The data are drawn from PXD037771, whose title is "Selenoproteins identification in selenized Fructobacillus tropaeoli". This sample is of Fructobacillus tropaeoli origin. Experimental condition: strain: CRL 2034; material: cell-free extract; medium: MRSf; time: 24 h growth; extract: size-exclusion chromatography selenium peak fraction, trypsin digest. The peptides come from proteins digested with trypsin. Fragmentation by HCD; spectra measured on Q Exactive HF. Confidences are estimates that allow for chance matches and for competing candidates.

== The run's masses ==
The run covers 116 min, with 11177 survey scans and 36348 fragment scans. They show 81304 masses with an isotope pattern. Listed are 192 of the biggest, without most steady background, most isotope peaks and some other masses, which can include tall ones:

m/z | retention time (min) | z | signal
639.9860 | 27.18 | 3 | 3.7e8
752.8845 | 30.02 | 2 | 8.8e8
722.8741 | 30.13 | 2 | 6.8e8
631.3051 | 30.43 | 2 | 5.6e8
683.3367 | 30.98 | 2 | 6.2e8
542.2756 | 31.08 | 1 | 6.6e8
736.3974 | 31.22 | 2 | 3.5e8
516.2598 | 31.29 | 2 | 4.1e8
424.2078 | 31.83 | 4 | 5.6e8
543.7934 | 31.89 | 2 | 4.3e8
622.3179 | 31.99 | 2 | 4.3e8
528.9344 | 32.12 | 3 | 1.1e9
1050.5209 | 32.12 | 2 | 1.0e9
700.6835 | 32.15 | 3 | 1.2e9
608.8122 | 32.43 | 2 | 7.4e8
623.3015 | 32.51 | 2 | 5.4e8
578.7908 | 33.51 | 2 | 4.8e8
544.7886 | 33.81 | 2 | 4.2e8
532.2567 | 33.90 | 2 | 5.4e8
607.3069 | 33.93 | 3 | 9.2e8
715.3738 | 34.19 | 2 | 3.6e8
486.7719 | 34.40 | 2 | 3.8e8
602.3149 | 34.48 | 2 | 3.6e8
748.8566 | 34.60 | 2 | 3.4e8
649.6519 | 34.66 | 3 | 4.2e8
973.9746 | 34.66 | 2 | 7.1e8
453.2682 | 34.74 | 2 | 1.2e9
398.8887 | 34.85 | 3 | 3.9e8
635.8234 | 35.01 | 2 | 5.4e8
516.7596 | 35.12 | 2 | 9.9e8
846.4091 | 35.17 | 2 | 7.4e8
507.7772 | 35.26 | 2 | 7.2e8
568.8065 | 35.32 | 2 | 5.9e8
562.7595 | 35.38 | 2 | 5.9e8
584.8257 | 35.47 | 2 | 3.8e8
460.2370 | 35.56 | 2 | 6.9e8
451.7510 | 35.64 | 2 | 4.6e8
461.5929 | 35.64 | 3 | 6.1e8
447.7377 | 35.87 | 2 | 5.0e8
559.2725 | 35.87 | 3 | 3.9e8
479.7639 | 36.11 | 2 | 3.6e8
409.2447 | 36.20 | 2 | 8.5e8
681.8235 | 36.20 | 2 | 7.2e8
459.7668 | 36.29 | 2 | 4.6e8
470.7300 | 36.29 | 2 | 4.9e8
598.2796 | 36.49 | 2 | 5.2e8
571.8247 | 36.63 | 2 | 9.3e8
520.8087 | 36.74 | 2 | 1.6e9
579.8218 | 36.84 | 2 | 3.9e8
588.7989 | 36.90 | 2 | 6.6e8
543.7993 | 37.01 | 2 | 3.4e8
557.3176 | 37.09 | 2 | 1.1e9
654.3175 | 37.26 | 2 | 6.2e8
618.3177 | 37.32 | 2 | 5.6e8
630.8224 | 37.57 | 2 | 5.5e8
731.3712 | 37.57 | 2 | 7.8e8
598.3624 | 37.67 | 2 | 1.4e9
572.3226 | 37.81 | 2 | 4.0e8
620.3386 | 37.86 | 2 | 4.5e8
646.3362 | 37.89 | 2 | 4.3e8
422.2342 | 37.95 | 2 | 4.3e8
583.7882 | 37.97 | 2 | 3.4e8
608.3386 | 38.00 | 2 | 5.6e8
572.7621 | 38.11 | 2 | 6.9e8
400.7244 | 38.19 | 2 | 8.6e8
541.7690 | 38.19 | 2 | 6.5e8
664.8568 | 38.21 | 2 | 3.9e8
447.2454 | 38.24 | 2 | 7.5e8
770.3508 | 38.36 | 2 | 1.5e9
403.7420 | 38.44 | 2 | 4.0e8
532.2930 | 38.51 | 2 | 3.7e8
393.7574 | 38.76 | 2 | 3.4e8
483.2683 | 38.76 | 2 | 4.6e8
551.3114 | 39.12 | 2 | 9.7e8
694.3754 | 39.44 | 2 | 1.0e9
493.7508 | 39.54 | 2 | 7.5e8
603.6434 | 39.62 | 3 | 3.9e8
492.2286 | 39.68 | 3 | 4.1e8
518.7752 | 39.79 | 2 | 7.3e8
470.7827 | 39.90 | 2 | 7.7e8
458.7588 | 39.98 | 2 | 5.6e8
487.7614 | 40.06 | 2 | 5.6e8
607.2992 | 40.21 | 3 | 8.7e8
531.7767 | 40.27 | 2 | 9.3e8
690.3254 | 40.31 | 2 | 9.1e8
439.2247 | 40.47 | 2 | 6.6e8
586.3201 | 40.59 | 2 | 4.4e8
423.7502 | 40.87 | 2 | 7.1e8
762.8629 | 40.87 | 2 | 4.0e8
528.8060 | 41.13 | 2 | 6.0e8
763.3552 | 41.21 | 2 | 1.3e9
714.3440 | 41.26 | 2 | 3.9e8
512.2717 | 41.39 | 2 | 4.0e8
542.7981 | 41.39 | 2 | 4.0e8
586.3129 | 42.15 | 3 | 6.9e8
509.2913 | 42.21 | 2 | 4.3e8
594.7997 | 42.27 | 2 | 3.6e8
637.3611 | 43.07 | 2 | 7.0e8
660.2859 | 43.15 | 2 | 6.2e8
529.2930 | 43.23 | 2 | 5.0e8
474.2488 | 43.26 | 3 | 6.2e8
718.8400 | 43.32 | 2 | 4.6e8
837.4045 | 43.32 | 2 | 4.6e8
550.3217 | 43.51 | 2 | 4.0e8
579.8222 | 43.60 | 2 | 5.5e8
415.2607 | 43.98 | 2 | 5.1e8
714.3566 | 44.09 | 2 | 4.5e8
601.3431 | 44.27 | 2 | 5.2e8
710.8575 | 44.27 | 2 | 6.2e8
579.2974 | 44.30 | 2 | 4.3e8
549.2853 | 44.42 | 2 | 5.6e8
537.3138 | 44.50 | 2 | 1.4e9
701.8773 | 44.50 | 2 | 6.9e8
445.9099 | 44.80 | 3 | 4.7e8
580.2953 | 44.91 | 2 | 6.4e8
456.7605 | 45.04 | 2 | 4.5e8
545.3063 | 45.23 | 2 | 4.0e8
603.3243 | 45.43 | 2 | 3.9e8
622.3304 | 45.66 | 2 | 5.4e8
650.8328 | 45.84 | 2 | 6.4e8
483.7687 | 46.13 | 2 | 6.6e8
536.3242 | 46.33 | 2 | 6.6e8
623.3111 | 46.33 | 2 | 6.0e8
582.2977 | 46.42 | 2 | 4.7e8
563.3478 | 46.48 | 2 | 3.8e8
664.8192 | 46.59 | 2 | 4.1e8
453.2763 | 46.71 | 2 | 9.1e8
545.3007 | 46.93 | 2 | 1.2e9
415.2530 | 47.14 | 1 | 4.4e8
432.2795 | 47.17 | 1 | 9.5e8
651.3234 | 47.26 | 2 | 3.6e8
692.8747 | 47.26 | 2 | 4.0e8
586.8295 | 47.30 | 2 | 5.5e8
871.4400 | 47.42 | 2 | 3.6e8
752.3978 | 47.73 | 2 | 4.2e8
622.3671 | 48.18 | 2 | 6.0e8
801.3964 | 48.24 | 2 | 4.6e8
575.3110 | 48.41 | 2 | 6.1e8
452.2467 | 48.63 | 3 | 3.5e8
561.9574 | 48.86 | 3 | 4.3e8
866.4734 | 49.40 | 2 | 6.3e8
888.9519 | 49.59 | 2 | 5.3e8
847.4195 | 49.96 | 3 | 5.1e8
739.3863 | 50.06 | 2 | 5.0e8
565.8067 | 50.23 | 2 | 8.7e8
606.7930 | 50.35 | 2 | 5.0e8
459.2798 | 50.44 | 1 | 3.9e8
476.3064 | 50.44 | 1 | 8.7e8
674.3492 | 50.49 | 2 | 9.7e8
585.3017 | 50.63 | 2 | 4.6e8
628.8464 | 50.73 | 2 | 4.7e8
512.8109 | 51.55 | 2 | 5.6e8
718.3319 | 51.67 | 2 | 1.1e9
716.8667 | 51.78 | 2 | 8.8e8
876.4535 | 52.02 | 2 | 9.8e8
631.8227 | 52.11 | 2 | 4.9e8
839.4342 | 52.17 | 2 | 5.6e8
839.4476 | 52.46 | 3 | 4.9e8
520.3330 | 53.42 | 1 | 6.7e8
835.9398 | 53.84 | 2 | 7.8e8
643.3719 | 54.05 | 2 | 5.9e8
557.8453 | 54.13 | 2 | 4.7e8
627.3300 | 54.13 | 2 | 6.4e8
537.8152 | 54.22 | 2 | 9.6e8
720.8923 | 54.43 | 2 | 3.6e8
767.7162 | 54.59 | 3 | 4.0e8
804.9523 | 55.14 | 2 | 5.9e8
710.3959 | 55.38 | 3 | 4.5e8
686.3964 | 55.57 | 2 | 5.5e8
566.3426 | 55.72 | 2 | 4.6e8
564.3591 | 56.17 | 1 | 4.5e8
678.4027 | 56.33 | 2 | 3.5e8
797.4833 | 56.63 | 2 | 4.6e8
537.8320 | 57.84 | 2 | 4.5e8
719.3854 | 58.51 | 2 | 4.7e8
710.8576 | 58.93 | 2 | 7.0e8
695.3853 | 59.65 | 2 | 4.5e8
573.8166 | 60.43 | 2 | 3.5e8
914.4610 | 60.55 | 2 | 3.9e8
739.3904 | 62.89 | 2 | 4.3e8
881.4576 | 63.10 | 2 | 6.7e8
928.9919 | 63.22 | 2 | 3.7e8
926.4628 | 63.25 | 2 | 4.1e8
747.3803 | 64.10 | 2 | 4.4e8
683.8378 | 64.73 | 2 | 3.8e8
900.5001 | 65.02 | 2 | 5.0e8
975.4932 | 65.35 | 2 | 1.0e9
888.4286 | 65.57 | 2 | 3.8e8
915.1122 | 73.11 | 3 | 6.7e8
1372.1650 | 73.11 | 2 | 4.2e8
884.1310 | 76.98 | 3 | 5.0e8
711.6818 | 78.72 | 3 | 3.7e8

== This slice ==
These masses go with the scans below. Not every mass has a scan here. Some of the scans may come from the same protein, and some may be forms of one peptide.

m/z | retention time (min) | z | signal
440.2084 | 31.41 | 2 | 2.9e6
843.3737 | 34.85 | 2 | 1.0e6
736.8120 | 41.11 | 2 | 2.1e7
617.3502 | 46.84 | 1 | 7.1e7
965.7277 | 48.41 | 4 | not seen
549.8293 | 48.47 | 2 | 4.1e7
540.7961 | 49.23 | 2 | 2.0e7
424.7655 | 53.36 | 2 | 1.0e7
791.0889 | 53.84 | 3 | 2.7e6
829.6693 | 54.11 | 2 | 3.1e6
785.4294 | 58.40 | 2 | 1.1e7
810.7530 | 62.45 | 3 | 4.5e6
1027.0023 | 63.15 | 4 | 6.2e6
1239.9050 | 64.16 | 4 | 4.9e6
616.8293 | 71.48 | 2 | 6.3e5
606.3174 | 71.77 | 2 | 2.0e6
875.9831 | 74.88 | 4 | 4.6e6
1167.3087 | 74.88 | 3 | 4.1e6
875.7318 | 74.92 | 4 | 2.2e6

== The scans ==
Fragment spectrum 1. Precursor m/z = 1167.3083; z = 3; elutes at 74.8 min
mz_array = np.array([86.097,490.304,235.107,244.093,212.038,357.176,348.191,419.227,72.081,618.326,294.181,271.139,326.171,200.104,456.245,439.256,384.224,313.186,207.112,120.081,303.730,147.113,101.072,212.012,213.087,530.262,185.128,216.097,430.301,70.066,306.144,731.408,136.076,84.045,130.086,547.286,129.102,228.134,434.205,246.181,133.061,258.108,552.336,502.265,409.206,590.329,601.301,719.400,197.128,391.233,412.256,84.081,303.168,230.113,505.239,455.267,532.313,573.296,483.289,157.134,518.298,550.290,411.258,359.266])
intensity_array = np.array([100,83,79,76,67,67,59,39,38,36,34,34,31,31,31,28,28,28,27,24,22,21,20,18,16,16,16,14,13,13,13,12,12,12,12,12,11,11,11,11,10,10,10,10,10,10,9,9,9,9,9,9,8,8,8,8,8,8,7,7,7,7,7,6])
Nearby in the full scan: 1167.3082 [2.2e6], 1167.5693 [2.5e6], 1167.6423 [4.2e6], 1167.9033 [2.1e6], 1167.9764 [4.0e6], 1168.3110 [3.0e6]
Proposed peptides:
1. AYIAQALVQEPDLLILDEPTAALDANHALALVK (90%)
Annotated peaks:
- immonium P, 70.066
- immonium V, 72.081
- immonium E-18, 84.045
- immonium K-17, 84.081
- immonium L/I, 86.097
- immonium Q, 101.072
- y1-18, 129.102
- y1-17, 130.086
- immonium Y, 136.076
- y1, 147.113
- a2, 207.112
- b2, 235.107
- y2, 246.181
- int. AQA, 271.139
- int. IAQ, 313.186
- int. PDL, 326.171
- b3, 348.191
- int. VQE, 357.176
- y3, 359.266
- int. IAQA, 384.224
- a4, 391.233
- int. QALV, 412.256
- b4, 419.227
- y4, 430.301
- int. PDLL, 439.256
- b5-17, 530.262
- b5, 547.286
- int. PDLLI, 552.336
- a6, 590.329
- b6-17, 601.301
- b6, 618.326
- b7, 731.408

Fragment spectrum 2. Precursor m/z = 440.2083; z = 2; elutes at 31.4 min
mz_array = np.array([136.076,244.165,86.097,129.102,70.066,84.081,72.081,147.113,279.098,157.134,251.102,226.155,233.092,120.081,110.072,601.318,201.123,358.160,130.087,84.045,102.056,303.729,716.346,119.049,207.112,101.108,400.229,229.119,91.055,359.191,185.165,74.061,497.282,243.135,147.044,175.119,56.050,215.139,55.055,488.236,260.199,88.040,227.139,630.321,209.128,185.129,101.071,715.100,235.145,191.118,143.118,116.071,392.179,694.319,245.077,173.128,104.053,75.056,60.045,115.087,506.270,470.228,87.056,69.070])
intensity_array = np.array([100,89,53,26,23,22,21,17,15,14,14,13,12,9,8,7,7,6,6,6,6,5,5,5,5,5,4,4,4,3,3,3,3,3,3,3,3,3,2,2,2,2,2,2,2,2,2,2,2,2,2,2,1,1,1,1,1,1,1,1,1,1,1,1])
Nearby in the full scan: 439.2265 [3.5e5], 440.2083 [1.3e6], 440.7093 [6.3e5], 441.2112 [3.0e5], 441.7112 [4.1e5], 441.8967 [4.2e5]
Proposed peptides:
1. YDLEDPK (99%)
Annotated peaks:
- immonium P, 70.066
- immonium E-18, 84.045
- immonium K-17, 84.081
- immonium L/I, 86.097
- immonium D, 88.040
- immonium K, 101.108
- immonium E, 102.056
- y1-18, 129.102
- y1-17, 130.087
- immonium Y, 136.076
- y1, 147.113
- int. DL-28, 201.123
- int. LE-28, 215.139
- y2-18, 226.155
- y2-17, 227.139
- int. DL, 229.119
- int. LE, 243.135
- y2, 244.165
- int. ED, 245.077
- a2, 251.102
- b2, 279.098
- int. DLE, 358.160
- y3, 359.191
- b3, 392.179
- y4-18, 470.228
- y4, 488.236
- y5, 601.318
- y6, 716.346

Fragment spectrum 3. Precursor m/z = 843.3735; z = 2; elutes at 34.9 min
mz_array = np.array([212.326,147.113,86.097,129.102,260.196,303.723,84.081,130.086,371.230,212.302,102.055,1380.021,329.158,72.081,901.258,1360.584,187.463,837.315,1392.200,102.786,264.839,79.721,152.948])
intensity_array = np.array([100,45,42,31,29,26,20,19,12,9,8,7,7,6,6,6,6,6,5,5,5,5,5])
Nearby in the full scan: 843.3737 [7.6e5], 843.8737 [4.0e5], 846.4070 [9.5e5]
Proposed peptides:
1. GRDYEQFDGNDELK (60%)
Annotated peaks:
- immonium K-17, 84.081
- immonium L/I, 86.097
- immonium E, 102.055
- y1-18, 129.102
- y1-17, 130.086
- y1, 147.113
- y2, 260.196
- b3, 329.158
- y3-18, 371.230

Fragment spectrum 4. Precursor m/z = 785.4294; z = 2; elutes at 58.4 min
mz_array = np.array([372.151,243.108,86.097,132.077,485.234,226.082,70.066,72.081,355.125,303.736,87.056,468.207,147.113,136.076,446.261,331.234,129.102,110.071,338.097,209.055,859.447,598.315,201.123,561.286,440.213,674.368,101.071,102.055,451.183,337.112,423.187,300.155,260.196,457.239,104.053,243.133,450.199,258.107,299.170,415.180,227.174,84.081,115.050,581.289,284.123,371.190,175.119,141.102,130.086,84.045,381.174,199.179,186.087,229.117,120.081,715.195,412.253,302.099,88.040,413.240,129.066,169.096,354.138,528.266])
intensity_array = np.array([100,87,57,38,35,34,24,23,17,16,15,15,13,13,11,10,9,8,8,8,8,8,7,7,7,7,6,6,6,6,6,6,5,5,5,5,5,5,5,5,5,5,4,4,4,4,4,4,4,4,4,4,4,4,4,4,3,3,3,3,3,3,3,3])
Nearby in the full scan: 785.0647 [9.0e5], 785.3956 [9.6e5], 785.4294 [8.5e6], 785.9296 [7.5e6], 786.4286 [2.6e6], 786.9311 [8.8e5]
Proposed peptides:
1. NQEIILGQIDDALK (99%)
Annotated peaks:
- immonium E-18, 84.045
- immonium K-17, 84.081
- immonium L/I, 86.097
- a1, 87.056
- immonium D, 88.040
- immonium Q, 101.071
- immonium E, 102.055
- y1-18, 129.102
- y1-17, 130.086
- y1, 147.113
- int. GQ, 186.087
- int. II-28, 199.179
- int. ID-28, 201.123
- b2-17, 226.082
- int. II, 227.174
- int. ID, 229.117
- b2, 243.108
- int. EI, 243.133
- int. QE, 258.107
- y2, 260.196
- int. LGQ, 299.170
- int. DAL, 300.155
- int. DDA, 302.099
- y3, 331.234
- b3-18, 354.138
- b3-17, 355.125
- int. QEI, 371.190
- b3, 372.151
- int. ILGQ, 412.253
- int. IDDA, 415.180
- y4, 446.261
- a4, 457.239
- b4-17, 468.207
- b4, 485.234
- y5, 561.286
- b5-17, 581.289
- b5, 598.315
- y6, 674.368
- y8, 859.447

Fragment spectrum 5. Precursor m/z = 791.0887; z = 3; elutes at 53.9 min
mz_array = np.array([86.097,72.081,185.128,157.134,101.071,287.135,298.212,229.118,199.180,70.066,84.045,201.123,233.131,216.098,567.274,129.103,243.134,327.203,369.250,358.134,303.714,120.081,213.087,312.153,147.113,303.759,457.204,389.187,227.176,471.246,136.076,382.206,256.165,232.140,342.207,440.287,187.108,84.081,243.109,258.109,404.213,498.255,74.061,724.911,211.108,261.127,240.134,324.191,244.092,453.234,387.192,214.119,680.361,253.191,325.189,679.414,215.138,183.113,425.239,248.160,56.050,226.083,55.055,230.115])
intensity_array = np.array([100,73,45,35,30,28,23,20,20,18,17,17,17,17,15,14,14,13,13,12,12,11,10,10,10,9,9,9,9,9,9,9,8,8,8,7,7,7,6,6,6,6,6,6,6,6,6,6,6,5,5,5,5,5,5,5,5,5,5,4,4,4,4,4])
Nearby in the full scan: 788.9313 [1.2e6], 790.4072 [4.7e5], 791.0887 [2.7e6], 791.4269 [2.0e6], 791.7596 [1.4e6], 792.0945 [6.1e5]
Proposed peptides:
1. AIIAAGTVVNQDVQPDVIYQEK (90%)
Annotated peaks:
- immonium P, 70.066
- immonium V, 72.081
- y1^2, 74.061
- immonium E-18, 84.045
- immonium K-17, 84.081
- immonium L/I, 86.097
- immonium Q, 101.071
- y1-18, 129.103
- immonium Y, 136.076
- y1, 147.113
- a2, 157.134
- int. TV-18, 183.113
- b2, 185.128
- int. II-28, 199.180
- int. TV, 201.123
- int. PD, 213.087
- int. VN, 214.119
- int. QD-28, 216.098
- int. II, 227.176
- int. AGT, 230.115
- int. NQ, 243.109
- int. QD, 244.092
- int. IAA, 256.165
- int. QE, 258.109
- b3, 298.212
- int. PDV, 312.153
- int. VQP, 325.189
- int. NQD, 358.134
- b4, 369.250
- y3-17, 387.192
- y3, 404.213
- int. PDVI, 425.239
- b5, 440.287
- int. VNQD, 457.204
- y4, 567.274
- b8-18, 679.414
- y5, 680.361

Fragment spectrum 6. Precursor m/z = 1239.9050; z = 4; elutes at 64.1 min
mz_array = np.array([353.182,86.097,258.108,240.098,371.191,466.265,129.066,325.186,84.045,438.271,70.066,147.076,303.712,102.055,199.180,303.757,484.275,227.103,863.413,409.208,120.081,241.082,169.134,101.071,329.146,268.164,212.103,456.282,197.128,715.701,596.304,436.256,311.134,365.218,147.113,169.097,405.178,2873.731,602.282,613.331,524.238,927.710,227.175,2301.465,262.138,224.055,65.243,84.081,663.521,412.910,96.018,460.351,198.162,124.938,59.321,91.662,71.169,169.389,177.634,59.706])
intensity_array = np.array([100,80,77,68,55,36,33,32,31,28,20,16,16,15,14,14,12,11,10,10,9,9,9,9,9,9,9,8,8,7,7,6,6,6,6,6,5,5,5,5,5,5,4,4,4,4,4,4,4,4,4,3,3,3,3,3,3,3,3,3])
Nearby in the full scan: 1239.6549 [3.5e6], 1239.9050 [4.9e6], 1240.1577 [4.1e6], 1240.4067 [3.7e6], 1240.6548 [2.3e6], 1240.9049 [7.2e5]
Proposed peptides: unassigned

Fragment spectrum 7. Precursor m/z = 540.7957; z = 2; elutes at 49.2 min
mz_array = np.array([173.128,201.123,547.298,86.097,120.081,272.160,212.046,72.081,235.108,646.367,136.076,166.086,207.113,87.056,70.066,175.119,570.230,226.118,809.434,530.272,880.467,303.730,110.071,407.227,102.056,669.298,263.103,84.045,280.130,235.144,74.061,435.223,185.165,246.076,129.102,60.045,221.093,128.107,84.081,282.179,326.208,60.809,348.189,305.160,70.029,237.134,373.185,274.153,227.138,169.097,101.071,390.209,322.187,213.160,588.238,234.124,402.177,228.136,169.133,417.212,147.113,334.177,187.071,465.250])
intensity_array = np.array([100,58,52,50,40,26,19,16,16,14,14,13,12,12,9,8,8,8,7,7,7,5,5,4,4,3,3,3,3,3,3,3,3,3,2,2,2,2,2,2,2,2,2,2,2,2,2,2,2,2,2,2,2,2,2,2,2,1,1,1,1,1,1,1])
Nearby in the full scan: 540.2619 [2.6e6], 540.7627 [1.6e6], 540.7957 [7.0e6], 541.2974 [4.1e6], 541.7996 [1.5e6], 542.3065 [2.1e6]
Proposed peptides:
1. SLAYVPQFR (99%)
Annotated peaks:
- a1, 60.045
- immonium P, 70.066
- immonium V, 72.081
- immonium Q-17, 84.045
- immonium L/I, 86.097
- immonium Q, 101.071
- immonium F, 120.081
- immonium Y, 136.076
- a2, 173.128
- y1, 175.119
- b2, 201.123
- int. AY-28, 207.113
- int. PQ, 226.118
- int. AY, 235.108
- b3, 272.160
- y4^2, 274.153
- y2-17, 305.160
- y2, 322.187
- int. AYV, 334.177
- int. LAY, 348.189
- int. PQF, 373.185
- a4, 407.227
- b4-18, 417.212
- b4, 435.223
- y4-17, 530.272
- y4, 547.298
- y5, 646.367
- y6, 809.434
- y7, 880.467

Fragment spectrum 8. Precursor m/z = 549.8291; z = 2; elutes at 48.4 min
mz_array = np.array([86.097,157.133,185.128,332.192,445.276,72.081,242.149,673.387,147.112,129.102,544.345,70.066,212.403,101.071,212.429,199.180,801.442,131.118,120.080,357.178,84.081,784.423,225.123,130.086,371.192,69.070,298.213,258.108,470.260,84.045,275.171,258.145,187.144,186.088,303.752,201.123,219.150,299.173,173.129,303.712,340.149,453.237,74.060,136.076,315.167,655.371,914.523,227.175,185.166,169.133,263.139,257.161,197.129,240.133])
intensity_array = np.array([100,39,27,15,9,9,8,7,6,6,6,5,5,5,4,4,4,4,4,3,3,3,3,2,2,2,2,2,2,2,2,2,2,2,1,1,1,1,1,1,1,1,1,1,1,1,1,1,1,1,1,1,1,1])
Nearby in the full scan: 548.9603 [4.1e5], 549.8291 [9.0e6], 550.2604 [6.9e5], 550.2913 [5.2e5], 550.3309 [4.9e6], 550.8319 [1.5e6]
Proposed peptides:
1. ALIQEVIGQK (99%)
Annotated peaks:
- immonium V, 72.081
- immonium E-18, 84.045
- immonium K-17, 84.081
- immonium L/I, 86.097
- immonium Q, 101.071
- y1-18, 129.102
- y1-17, 130.086
- y1, 147.112
- a2, 157.133
- b2, 185.128
- int. GQ, 186.088
- int. LI-28, 199.180
- int. LI, 227.175
- int. IQ, 242.149
- y2-18, 257.161
- int. QE, 258.108
- y2-17, 258.145
- y2, 275.171
- b3, 298.213
- int. IGQ, 299.173
- y3-17, 315.167
- y3, 332.192
- int. QEV, 357.178
- int. IQE, 371.192
- y4, 445.276
- int. IQEV, 470.260
- y5, 544.345
- y6-18, 655.371
- y6, 673.387
- y7-17, 784.423
- y7, 801.442
- y8, 914.523

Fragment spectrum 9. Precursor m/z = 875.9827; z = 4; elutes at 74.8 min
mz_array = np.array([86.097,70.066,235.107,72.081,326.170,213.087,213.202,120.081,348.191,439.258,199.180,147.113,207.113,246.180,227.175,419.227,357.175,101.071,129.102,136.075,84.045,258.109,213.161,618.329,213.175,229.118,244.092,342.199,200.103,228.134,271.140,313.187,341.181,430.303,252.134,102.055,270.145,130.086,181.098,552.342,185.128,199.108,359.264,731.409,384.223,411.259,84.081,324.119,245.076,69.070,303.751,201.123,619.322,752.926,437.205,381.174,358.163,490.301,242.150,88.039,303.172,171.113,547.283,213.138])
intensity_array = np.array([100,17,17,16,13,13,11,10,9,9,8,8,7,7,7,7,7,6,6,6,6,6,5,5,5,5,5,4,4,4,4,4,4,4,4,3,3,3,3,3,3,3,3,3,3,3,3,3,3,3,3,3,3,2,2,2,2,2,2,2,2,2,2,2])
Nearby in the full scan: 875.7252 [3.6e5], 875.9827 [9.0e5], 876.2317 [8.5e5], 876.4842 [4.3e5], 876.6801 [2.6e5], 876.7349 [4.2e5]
Proposed peptides:
1. AYIAQALVQEPDLLILDEPTAALDANHALALVK at M+1 (90%)
Annotated peaks:
- immonium P, 70.066
- immonium V, 72.081
- immonium E-18, 84.045
- immonium K-17, 84.081
- immonium L/I, 86.097
- immonium D, 88.039
- immonium Q, 101.071
- immonium E, 102.055
- y1-18, 129.102
- y1-17, 130.086
- immonium Y, 136.075
- y1, 147.113
- int. PT-28, 171.113
- int. PT-18, 181.098
- int. IA, 185.128
- int. PT, 199.108
- int. LL-28, 199.180
- int. AQ, 200.103
- int. DL-28, 201.123
- a2, 207.113
- int. PD, 213.087
- int. LV, 213.161
- int. LL, 227.175
- int. VQ, 228.134
- int. DL, 229.118
- b2, 235.107
- int. DE, 245.076
- y2, 246.180
- int. PTA-18, 252.134
- int. QE, 258.109
- int. PTA, 270.145
- int. AQA, 271.140
- int. IAQ, 313.187
- int. PDL, 326.170
- int. PTAA, 341.181
- int. DLL, 342.199
- b3, 348.191
- int. VQE, 357.175
- int. LDE, 358.163
- y3, 359.264
- int. IAQA, 384.223
- b4, 419.227
- y4, 430.303
- int. PDLL, 439.258
- b5, 547.283
- int. PDLLI, 552.342
- b6, 618.329
- b7, 731.409
- y15^2, 752.926

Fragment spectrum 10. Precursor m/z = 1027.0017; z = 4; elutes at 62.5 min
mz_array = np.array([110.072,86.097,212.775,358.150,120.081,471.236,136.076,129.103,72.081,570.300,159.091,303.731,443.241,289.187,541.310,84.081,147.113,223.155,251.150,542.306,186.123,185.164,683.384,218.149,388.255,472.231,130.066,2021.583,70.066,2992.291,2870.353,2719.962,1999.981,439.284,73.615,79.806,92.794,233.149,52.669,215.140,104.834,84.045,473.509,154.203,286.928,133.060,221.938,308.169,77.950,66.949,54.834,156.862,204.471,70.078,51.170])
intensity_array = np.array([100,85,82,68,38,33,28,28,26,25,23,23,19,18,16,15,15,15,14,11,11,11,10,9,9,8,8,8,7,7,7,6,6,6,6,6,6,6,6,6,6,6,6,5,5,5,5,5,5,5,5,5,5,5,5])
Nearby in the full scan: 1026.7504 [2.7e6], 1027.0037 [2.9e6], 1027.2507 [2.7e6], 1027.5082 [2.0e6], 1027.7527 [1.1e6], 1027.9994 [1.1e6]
Proposed peptides: no confident match
A peptide near this m/z would explain some peaks: YGHLVIETWLSDEGTGKPGSINHISMNTSDADAAFVAAK, charge 4, m/z 1026.50; its peaks: y1 147.113, y2 218.149, y3 289.187, b3 358.150, y4 388.255, b4 471.236, b5 570.300, b6 683.384

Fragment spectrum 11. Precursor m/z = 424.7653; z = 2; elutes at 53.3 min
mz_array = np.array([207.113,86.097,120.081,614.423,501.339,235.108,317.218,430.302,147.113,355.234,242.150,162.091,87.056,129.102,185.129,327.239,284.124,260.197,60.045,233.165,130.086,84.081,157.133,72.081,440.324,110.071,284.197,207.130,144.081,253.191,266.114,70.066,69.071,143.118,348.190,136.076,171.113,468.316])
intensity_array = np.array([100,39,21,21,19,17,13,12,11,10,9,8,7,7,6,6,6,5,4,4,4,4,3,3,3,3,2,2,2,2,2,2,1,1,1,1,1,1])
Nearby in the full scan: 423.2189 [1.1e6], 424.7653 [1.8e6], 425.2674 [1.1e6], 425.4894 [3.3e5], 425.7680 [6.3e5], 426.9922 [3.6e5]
Proposed peptides:
1. SFIALGLK (99%)
Annotated peaks:
- a1, 60.045
- immonium K-17, 84.081
- immonium L/I, 86.097
- immonium F, 120.081
- y1-18, 129.102
- y1-17, 130.086
- int. LG-28, 143.118
- y1, 147.113
- int. IA-28, 157.133
- int. LG, 171.113
- int. IA, 185.129
- a2, 207.113
- b2, 235.108
- int. ALG, 242.150
- y2, 260.197
- int. LGL, 284.197
- y3, 317.218
- b3, 348.190
- int. IALG, 355.234
- y4, 430.302
- y5, 501.339
- y6, 614.423

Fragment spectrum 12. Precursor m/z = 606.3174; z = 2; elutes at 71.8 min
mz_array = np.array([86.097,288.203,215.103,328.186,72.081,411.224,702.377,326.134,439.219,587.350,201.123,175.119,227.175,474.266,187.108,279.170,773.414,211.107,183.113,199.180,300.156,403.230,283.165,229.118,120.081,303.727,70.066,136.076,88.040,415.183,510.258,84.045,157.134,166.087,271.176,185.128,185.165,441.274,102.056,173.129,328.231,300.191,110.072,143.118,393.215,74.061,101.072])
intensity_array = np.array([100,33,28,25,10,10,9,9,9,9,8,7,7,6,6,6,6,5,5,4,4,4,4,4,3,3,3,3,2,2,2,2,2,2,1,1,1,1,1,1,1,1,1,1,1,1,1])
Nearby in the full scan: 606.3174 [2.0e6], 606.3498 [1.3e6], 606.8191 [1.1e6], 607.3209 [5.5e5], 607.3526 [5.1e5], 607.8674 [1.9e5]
Proposed peptides:
1. [-17.0265]-QVDLADLADLR (99%)
Annotated peaks:
- immonium V, 72.081
- a1, 84.045
- immonium L/I, 86.097
- immonium D, 88.040
- immonium Q, 101.072
- int. LA-28, 157.134
- y1, 175.119
- a2, 183.113
- int. LA, 185.128
- int. VD-28, 187.108
- int. DL-28, 201.123
- b2, 211.107
- int. VD, 215.103
- int. DL, 229.118
- y2-17, 271.176
- y2, 288.203
- int. DLA, 300.156
- b3, 326.134
- int. VDL, 328.186
- y3, 403.230
- a4, 411.224
- int. DLAD, 415.183
- b4, 439.219
- y4, 474.266
- b5, 510.258
- y5, 587.350
- y6, 702.377
- y7, 773.414

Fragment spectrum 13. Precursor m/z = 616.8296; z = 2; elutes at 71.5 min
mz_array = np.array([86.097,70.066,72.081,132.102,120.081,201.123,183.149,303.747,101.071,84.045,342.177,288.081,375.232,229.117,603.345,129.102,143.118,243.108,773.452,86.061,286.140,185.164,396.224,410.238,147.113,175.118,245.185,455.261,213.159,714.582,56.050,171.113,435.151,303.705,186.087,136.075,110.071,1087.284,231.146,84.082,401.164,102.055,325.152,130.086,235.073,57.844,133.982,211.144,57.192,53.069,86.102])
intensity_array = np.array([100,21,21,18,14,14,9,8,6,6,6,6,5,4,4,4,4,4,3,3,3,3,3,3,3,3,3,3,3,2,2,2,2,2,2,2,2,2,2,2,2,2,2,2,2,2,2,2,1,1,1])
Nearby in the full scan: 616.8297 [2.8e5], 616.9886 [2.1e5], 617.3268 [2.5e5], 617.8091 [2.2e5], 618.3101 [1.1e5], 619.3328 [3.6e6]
Proposed peptides: no confident match

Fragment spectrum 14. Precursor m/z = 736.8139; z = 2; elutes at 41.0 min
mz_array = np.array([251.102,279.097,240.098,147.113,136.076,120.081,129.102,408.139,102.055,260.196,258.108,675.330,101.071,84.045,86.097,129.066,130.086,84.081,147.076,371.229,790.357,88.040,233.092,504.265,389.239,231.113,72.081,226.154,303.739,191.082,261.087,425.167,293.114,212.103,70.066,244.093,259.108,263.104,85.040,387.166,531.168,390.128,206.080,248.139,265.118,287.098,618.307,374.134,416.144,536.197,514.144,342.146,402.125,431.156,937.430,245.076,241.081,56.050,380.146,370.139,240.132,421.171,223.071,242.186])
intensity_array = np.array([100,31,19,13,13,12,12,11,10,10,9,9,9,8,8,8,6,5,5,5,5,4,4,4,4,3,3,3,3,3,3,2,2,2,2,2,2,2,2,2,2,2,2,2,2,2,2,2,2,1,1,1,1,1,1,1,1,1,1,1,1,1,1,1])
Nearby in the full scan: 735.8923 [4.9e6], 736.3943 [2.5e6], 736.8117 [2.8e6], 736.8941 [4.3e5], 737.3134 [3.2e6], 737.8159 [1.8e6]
Proposed peptides:
1. DYEQFDGNDELK (99%)
Annotated peaks:
- immonium E-18, 84.045
- immonium K-17, 84.081
- immonium L/I, 86.097
- a1, 88.040
- immonium Q, 101.071
- immonium E, 102.055
- immonium F, 120.081
- y1-18, 129.102
- y1-17, 130.086
- immonium Y, 136.076
- y1, 147.113
- int. EQ-18, 240.098
- y2-18, 242.186
- int. DE, 245.076
- a2, 251.102
- int. EQ, 258.108
- y2, 260.196
- b2-18, 261.087
- int. FD, 263.104
- int. YE-28, 265.118
- b2, 279.097
- int. DGN, 287.098
- int. YE, 293.114
- y3-18, 371.229
- a3, 380.146
- y7-17^2, 387.166
- y3, 389.239
- b3-18, 390.128
- int. DGND, 402.125
- b3, 408.139
- int. GNDE, 416.144
- int. YEQ, 421.171
- y4, 504.265
- b4, 536.197
- y5, 618.307
- y6, 675.330
- y7, 790.357
- y8, 937.430

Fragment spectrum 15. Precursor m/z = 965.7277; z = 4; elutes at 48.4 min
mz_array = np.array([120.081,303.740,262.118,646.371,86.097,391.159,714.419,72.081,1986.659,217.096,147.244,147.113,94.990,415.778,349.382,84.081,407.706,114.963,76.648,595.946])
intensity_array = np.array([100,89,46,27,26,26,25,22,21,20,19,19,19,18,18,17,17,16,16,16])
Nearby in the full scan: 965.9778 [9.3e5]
Proposed peptides: not identified

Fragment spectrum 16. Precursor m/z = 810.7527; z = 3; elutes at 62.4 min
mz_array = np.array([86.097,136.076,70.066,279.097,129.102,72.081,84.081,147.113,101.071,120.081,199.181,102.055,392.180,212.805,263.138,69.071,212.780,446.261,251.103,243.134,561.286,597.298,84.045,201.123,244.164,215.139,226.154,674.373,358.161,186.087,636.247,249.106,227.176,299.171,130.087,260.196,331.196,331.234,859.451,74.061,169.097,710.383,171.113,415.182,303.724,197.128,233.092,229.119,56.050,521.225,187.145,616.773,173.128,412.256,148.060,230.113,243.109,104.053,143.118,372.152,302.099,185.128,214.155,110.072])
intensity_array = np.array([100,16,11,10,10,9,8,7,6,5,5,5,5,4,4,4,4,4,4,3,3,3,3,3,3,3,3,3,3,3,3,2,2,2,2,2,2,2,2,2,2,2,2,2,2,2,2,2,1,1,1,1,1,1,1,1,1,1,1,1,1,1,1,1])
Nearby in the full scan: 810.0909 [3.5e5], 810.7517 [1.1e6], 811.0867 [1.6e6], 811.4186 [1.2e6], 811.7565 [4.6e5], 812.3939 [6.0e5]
Against scan 4, the neutral mass is about 860.39 Da heavier. Recurring here: that scan's y1, y2, y3, y4, y5, y6 and y8.
Proposed peptides:
1. YDLEDPKNQEIILGQIDDALK (99%)
Annotated peaks:
- immonium P, 70.066
- y1^2, 74.061
- immonium E-18, 84.045
- immonium K-17, 84.081
- immonium L/I, 86.097
- immonium Q, 101.071
- immonium E, 102.055
- y1-18, 129.102
- y1-17, 130.087
- immonium Y, 136.076
- int. LG-28, 143.118
- y1, 147.113
- int. LG, 171.113
- int. AL, 185.128
- int. GQ, 186.087
- int. II-28, 199.181
- int. DL-28, 201.123
- int. LE-28, 215.139
- int. PK, 226.154
- int. II, 227.176
- int. DL, 229.119
- int. NQ, 243.109
- int. LE, 243.134
- a2, 251.103
- y2, 260.196
- b2, 279.097
- int. LGQ, 299.171
- int. DDA, 302.099
- y3, 331.234
- int. DLE, 358.161
- int. NQE, 372.152
- b3, 392.180
- int. ILGQ, 412.256
- int. IDDA, 415.182
- y4, 446.261
- b4, 521.225
- y5, 561.286
- int. PKNQE, 597.298
- b10^2, 616.773
- b5, 636.247
- y6, 674.373
- int. PKNQEI, 710.383
- y8, 859.451

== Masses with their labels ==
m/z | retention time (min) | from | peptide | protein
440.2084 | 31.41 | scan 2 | YDLEDPK | Deoxyadenosine/deoxycytidine kinase (Dck) (A0A3F3HEP2)
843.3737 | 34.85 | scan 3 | GRDYEQFDGNDELK (uncertain) | Deoxyadenosine/deoxycytidine kinase (Dck) (A0A3F3HEP2), if the peptide is right
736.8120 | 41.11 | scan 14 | DYEQFDGNDELK | Deoxyadenosine/deoxycytidine kinase (Dck) (A0A3F3HEP2)
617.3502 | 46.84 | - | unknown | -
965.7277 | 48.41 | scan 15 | unknown | -
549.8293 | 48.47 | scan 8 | ALIQEVIGQK | ABC-type Mn/Zn transport systems, ATPase component (A0A3F3H272)
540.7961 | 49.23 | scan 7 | SLAYVPQFR | ABC-type Mn/Zn transport systems, ATPase component (A0A3F3H272)
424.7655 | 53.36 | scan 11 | SFIALGLK | ABC-type Mn/Zn transport systems, ATPase component (A0A3F3H272)
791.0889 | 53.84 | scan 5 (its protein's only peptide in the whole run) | AIIAAGTVVNQDVQPDVIYQEK | Isoleucine patch superfamily (WbbJ) (A0ABN9YIR0) (rests on one peptide)
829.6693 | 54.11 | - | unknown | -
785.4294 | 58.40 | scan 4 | NQEIILGQIDDALK | Deoxyadenosine/deoxycytidine kinase (Dck) (A0A3F3HEP2)
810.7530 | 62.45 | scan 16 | YDLEDPKNQEIILGQIDDALK | Deoxyadenosine/deoxycytidine kinase (Dck) (A0A3F3HEP2)
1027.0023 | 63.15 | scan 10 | unknown | -
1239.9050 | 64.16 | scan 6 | unknown | -
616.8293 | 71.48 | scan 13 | unknown | -
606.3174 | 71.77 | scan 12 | [-17.0265]-QVDLADLADLR | ABC-type Mn/Zn transport systems, ATPase component (A0A3F3H272)
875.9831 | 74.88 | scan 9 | AYIAQALVQEPDLLILDEPTAALDANHALALVK at M+1 | ABC-type Mn/Zn transport systems, ATPase component (A0A3F3H272)
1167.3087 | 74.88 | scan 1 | AYIAQALVQEPDLLILDEPTAALDANHALALVK | ABC-type Mn/Zn transport systems, ATPase component (A0A3F3H272)
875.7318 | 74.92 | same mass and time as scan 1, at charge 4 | AYIAQALVQEPDLLILDEPTAALDANHALALVK | ABC-type Mn/Zn transport systems, ATPase component (A0A3F3H272)

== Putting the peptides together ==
- Scans 1, 7, 8, 9, 11 and 12: 5 peptides of ABC-type Mn/Zn transport systems, ATPase component (FTRO_0030570, A0A3F3H272). These scans cover residues 49-58, 77-85, 97-104, 125-135 and 147-179 of its 240 residues.
- Scans 2, 4, 14 and 16: 4 peptides of Deoxyadenosine/deoxycytidine kinase (Dck) (FTRO_0022040, A0A3F3HEP2). These scans cover residues 146-157 and 187-207 of its 210 residues. Scan 3 may belong here too.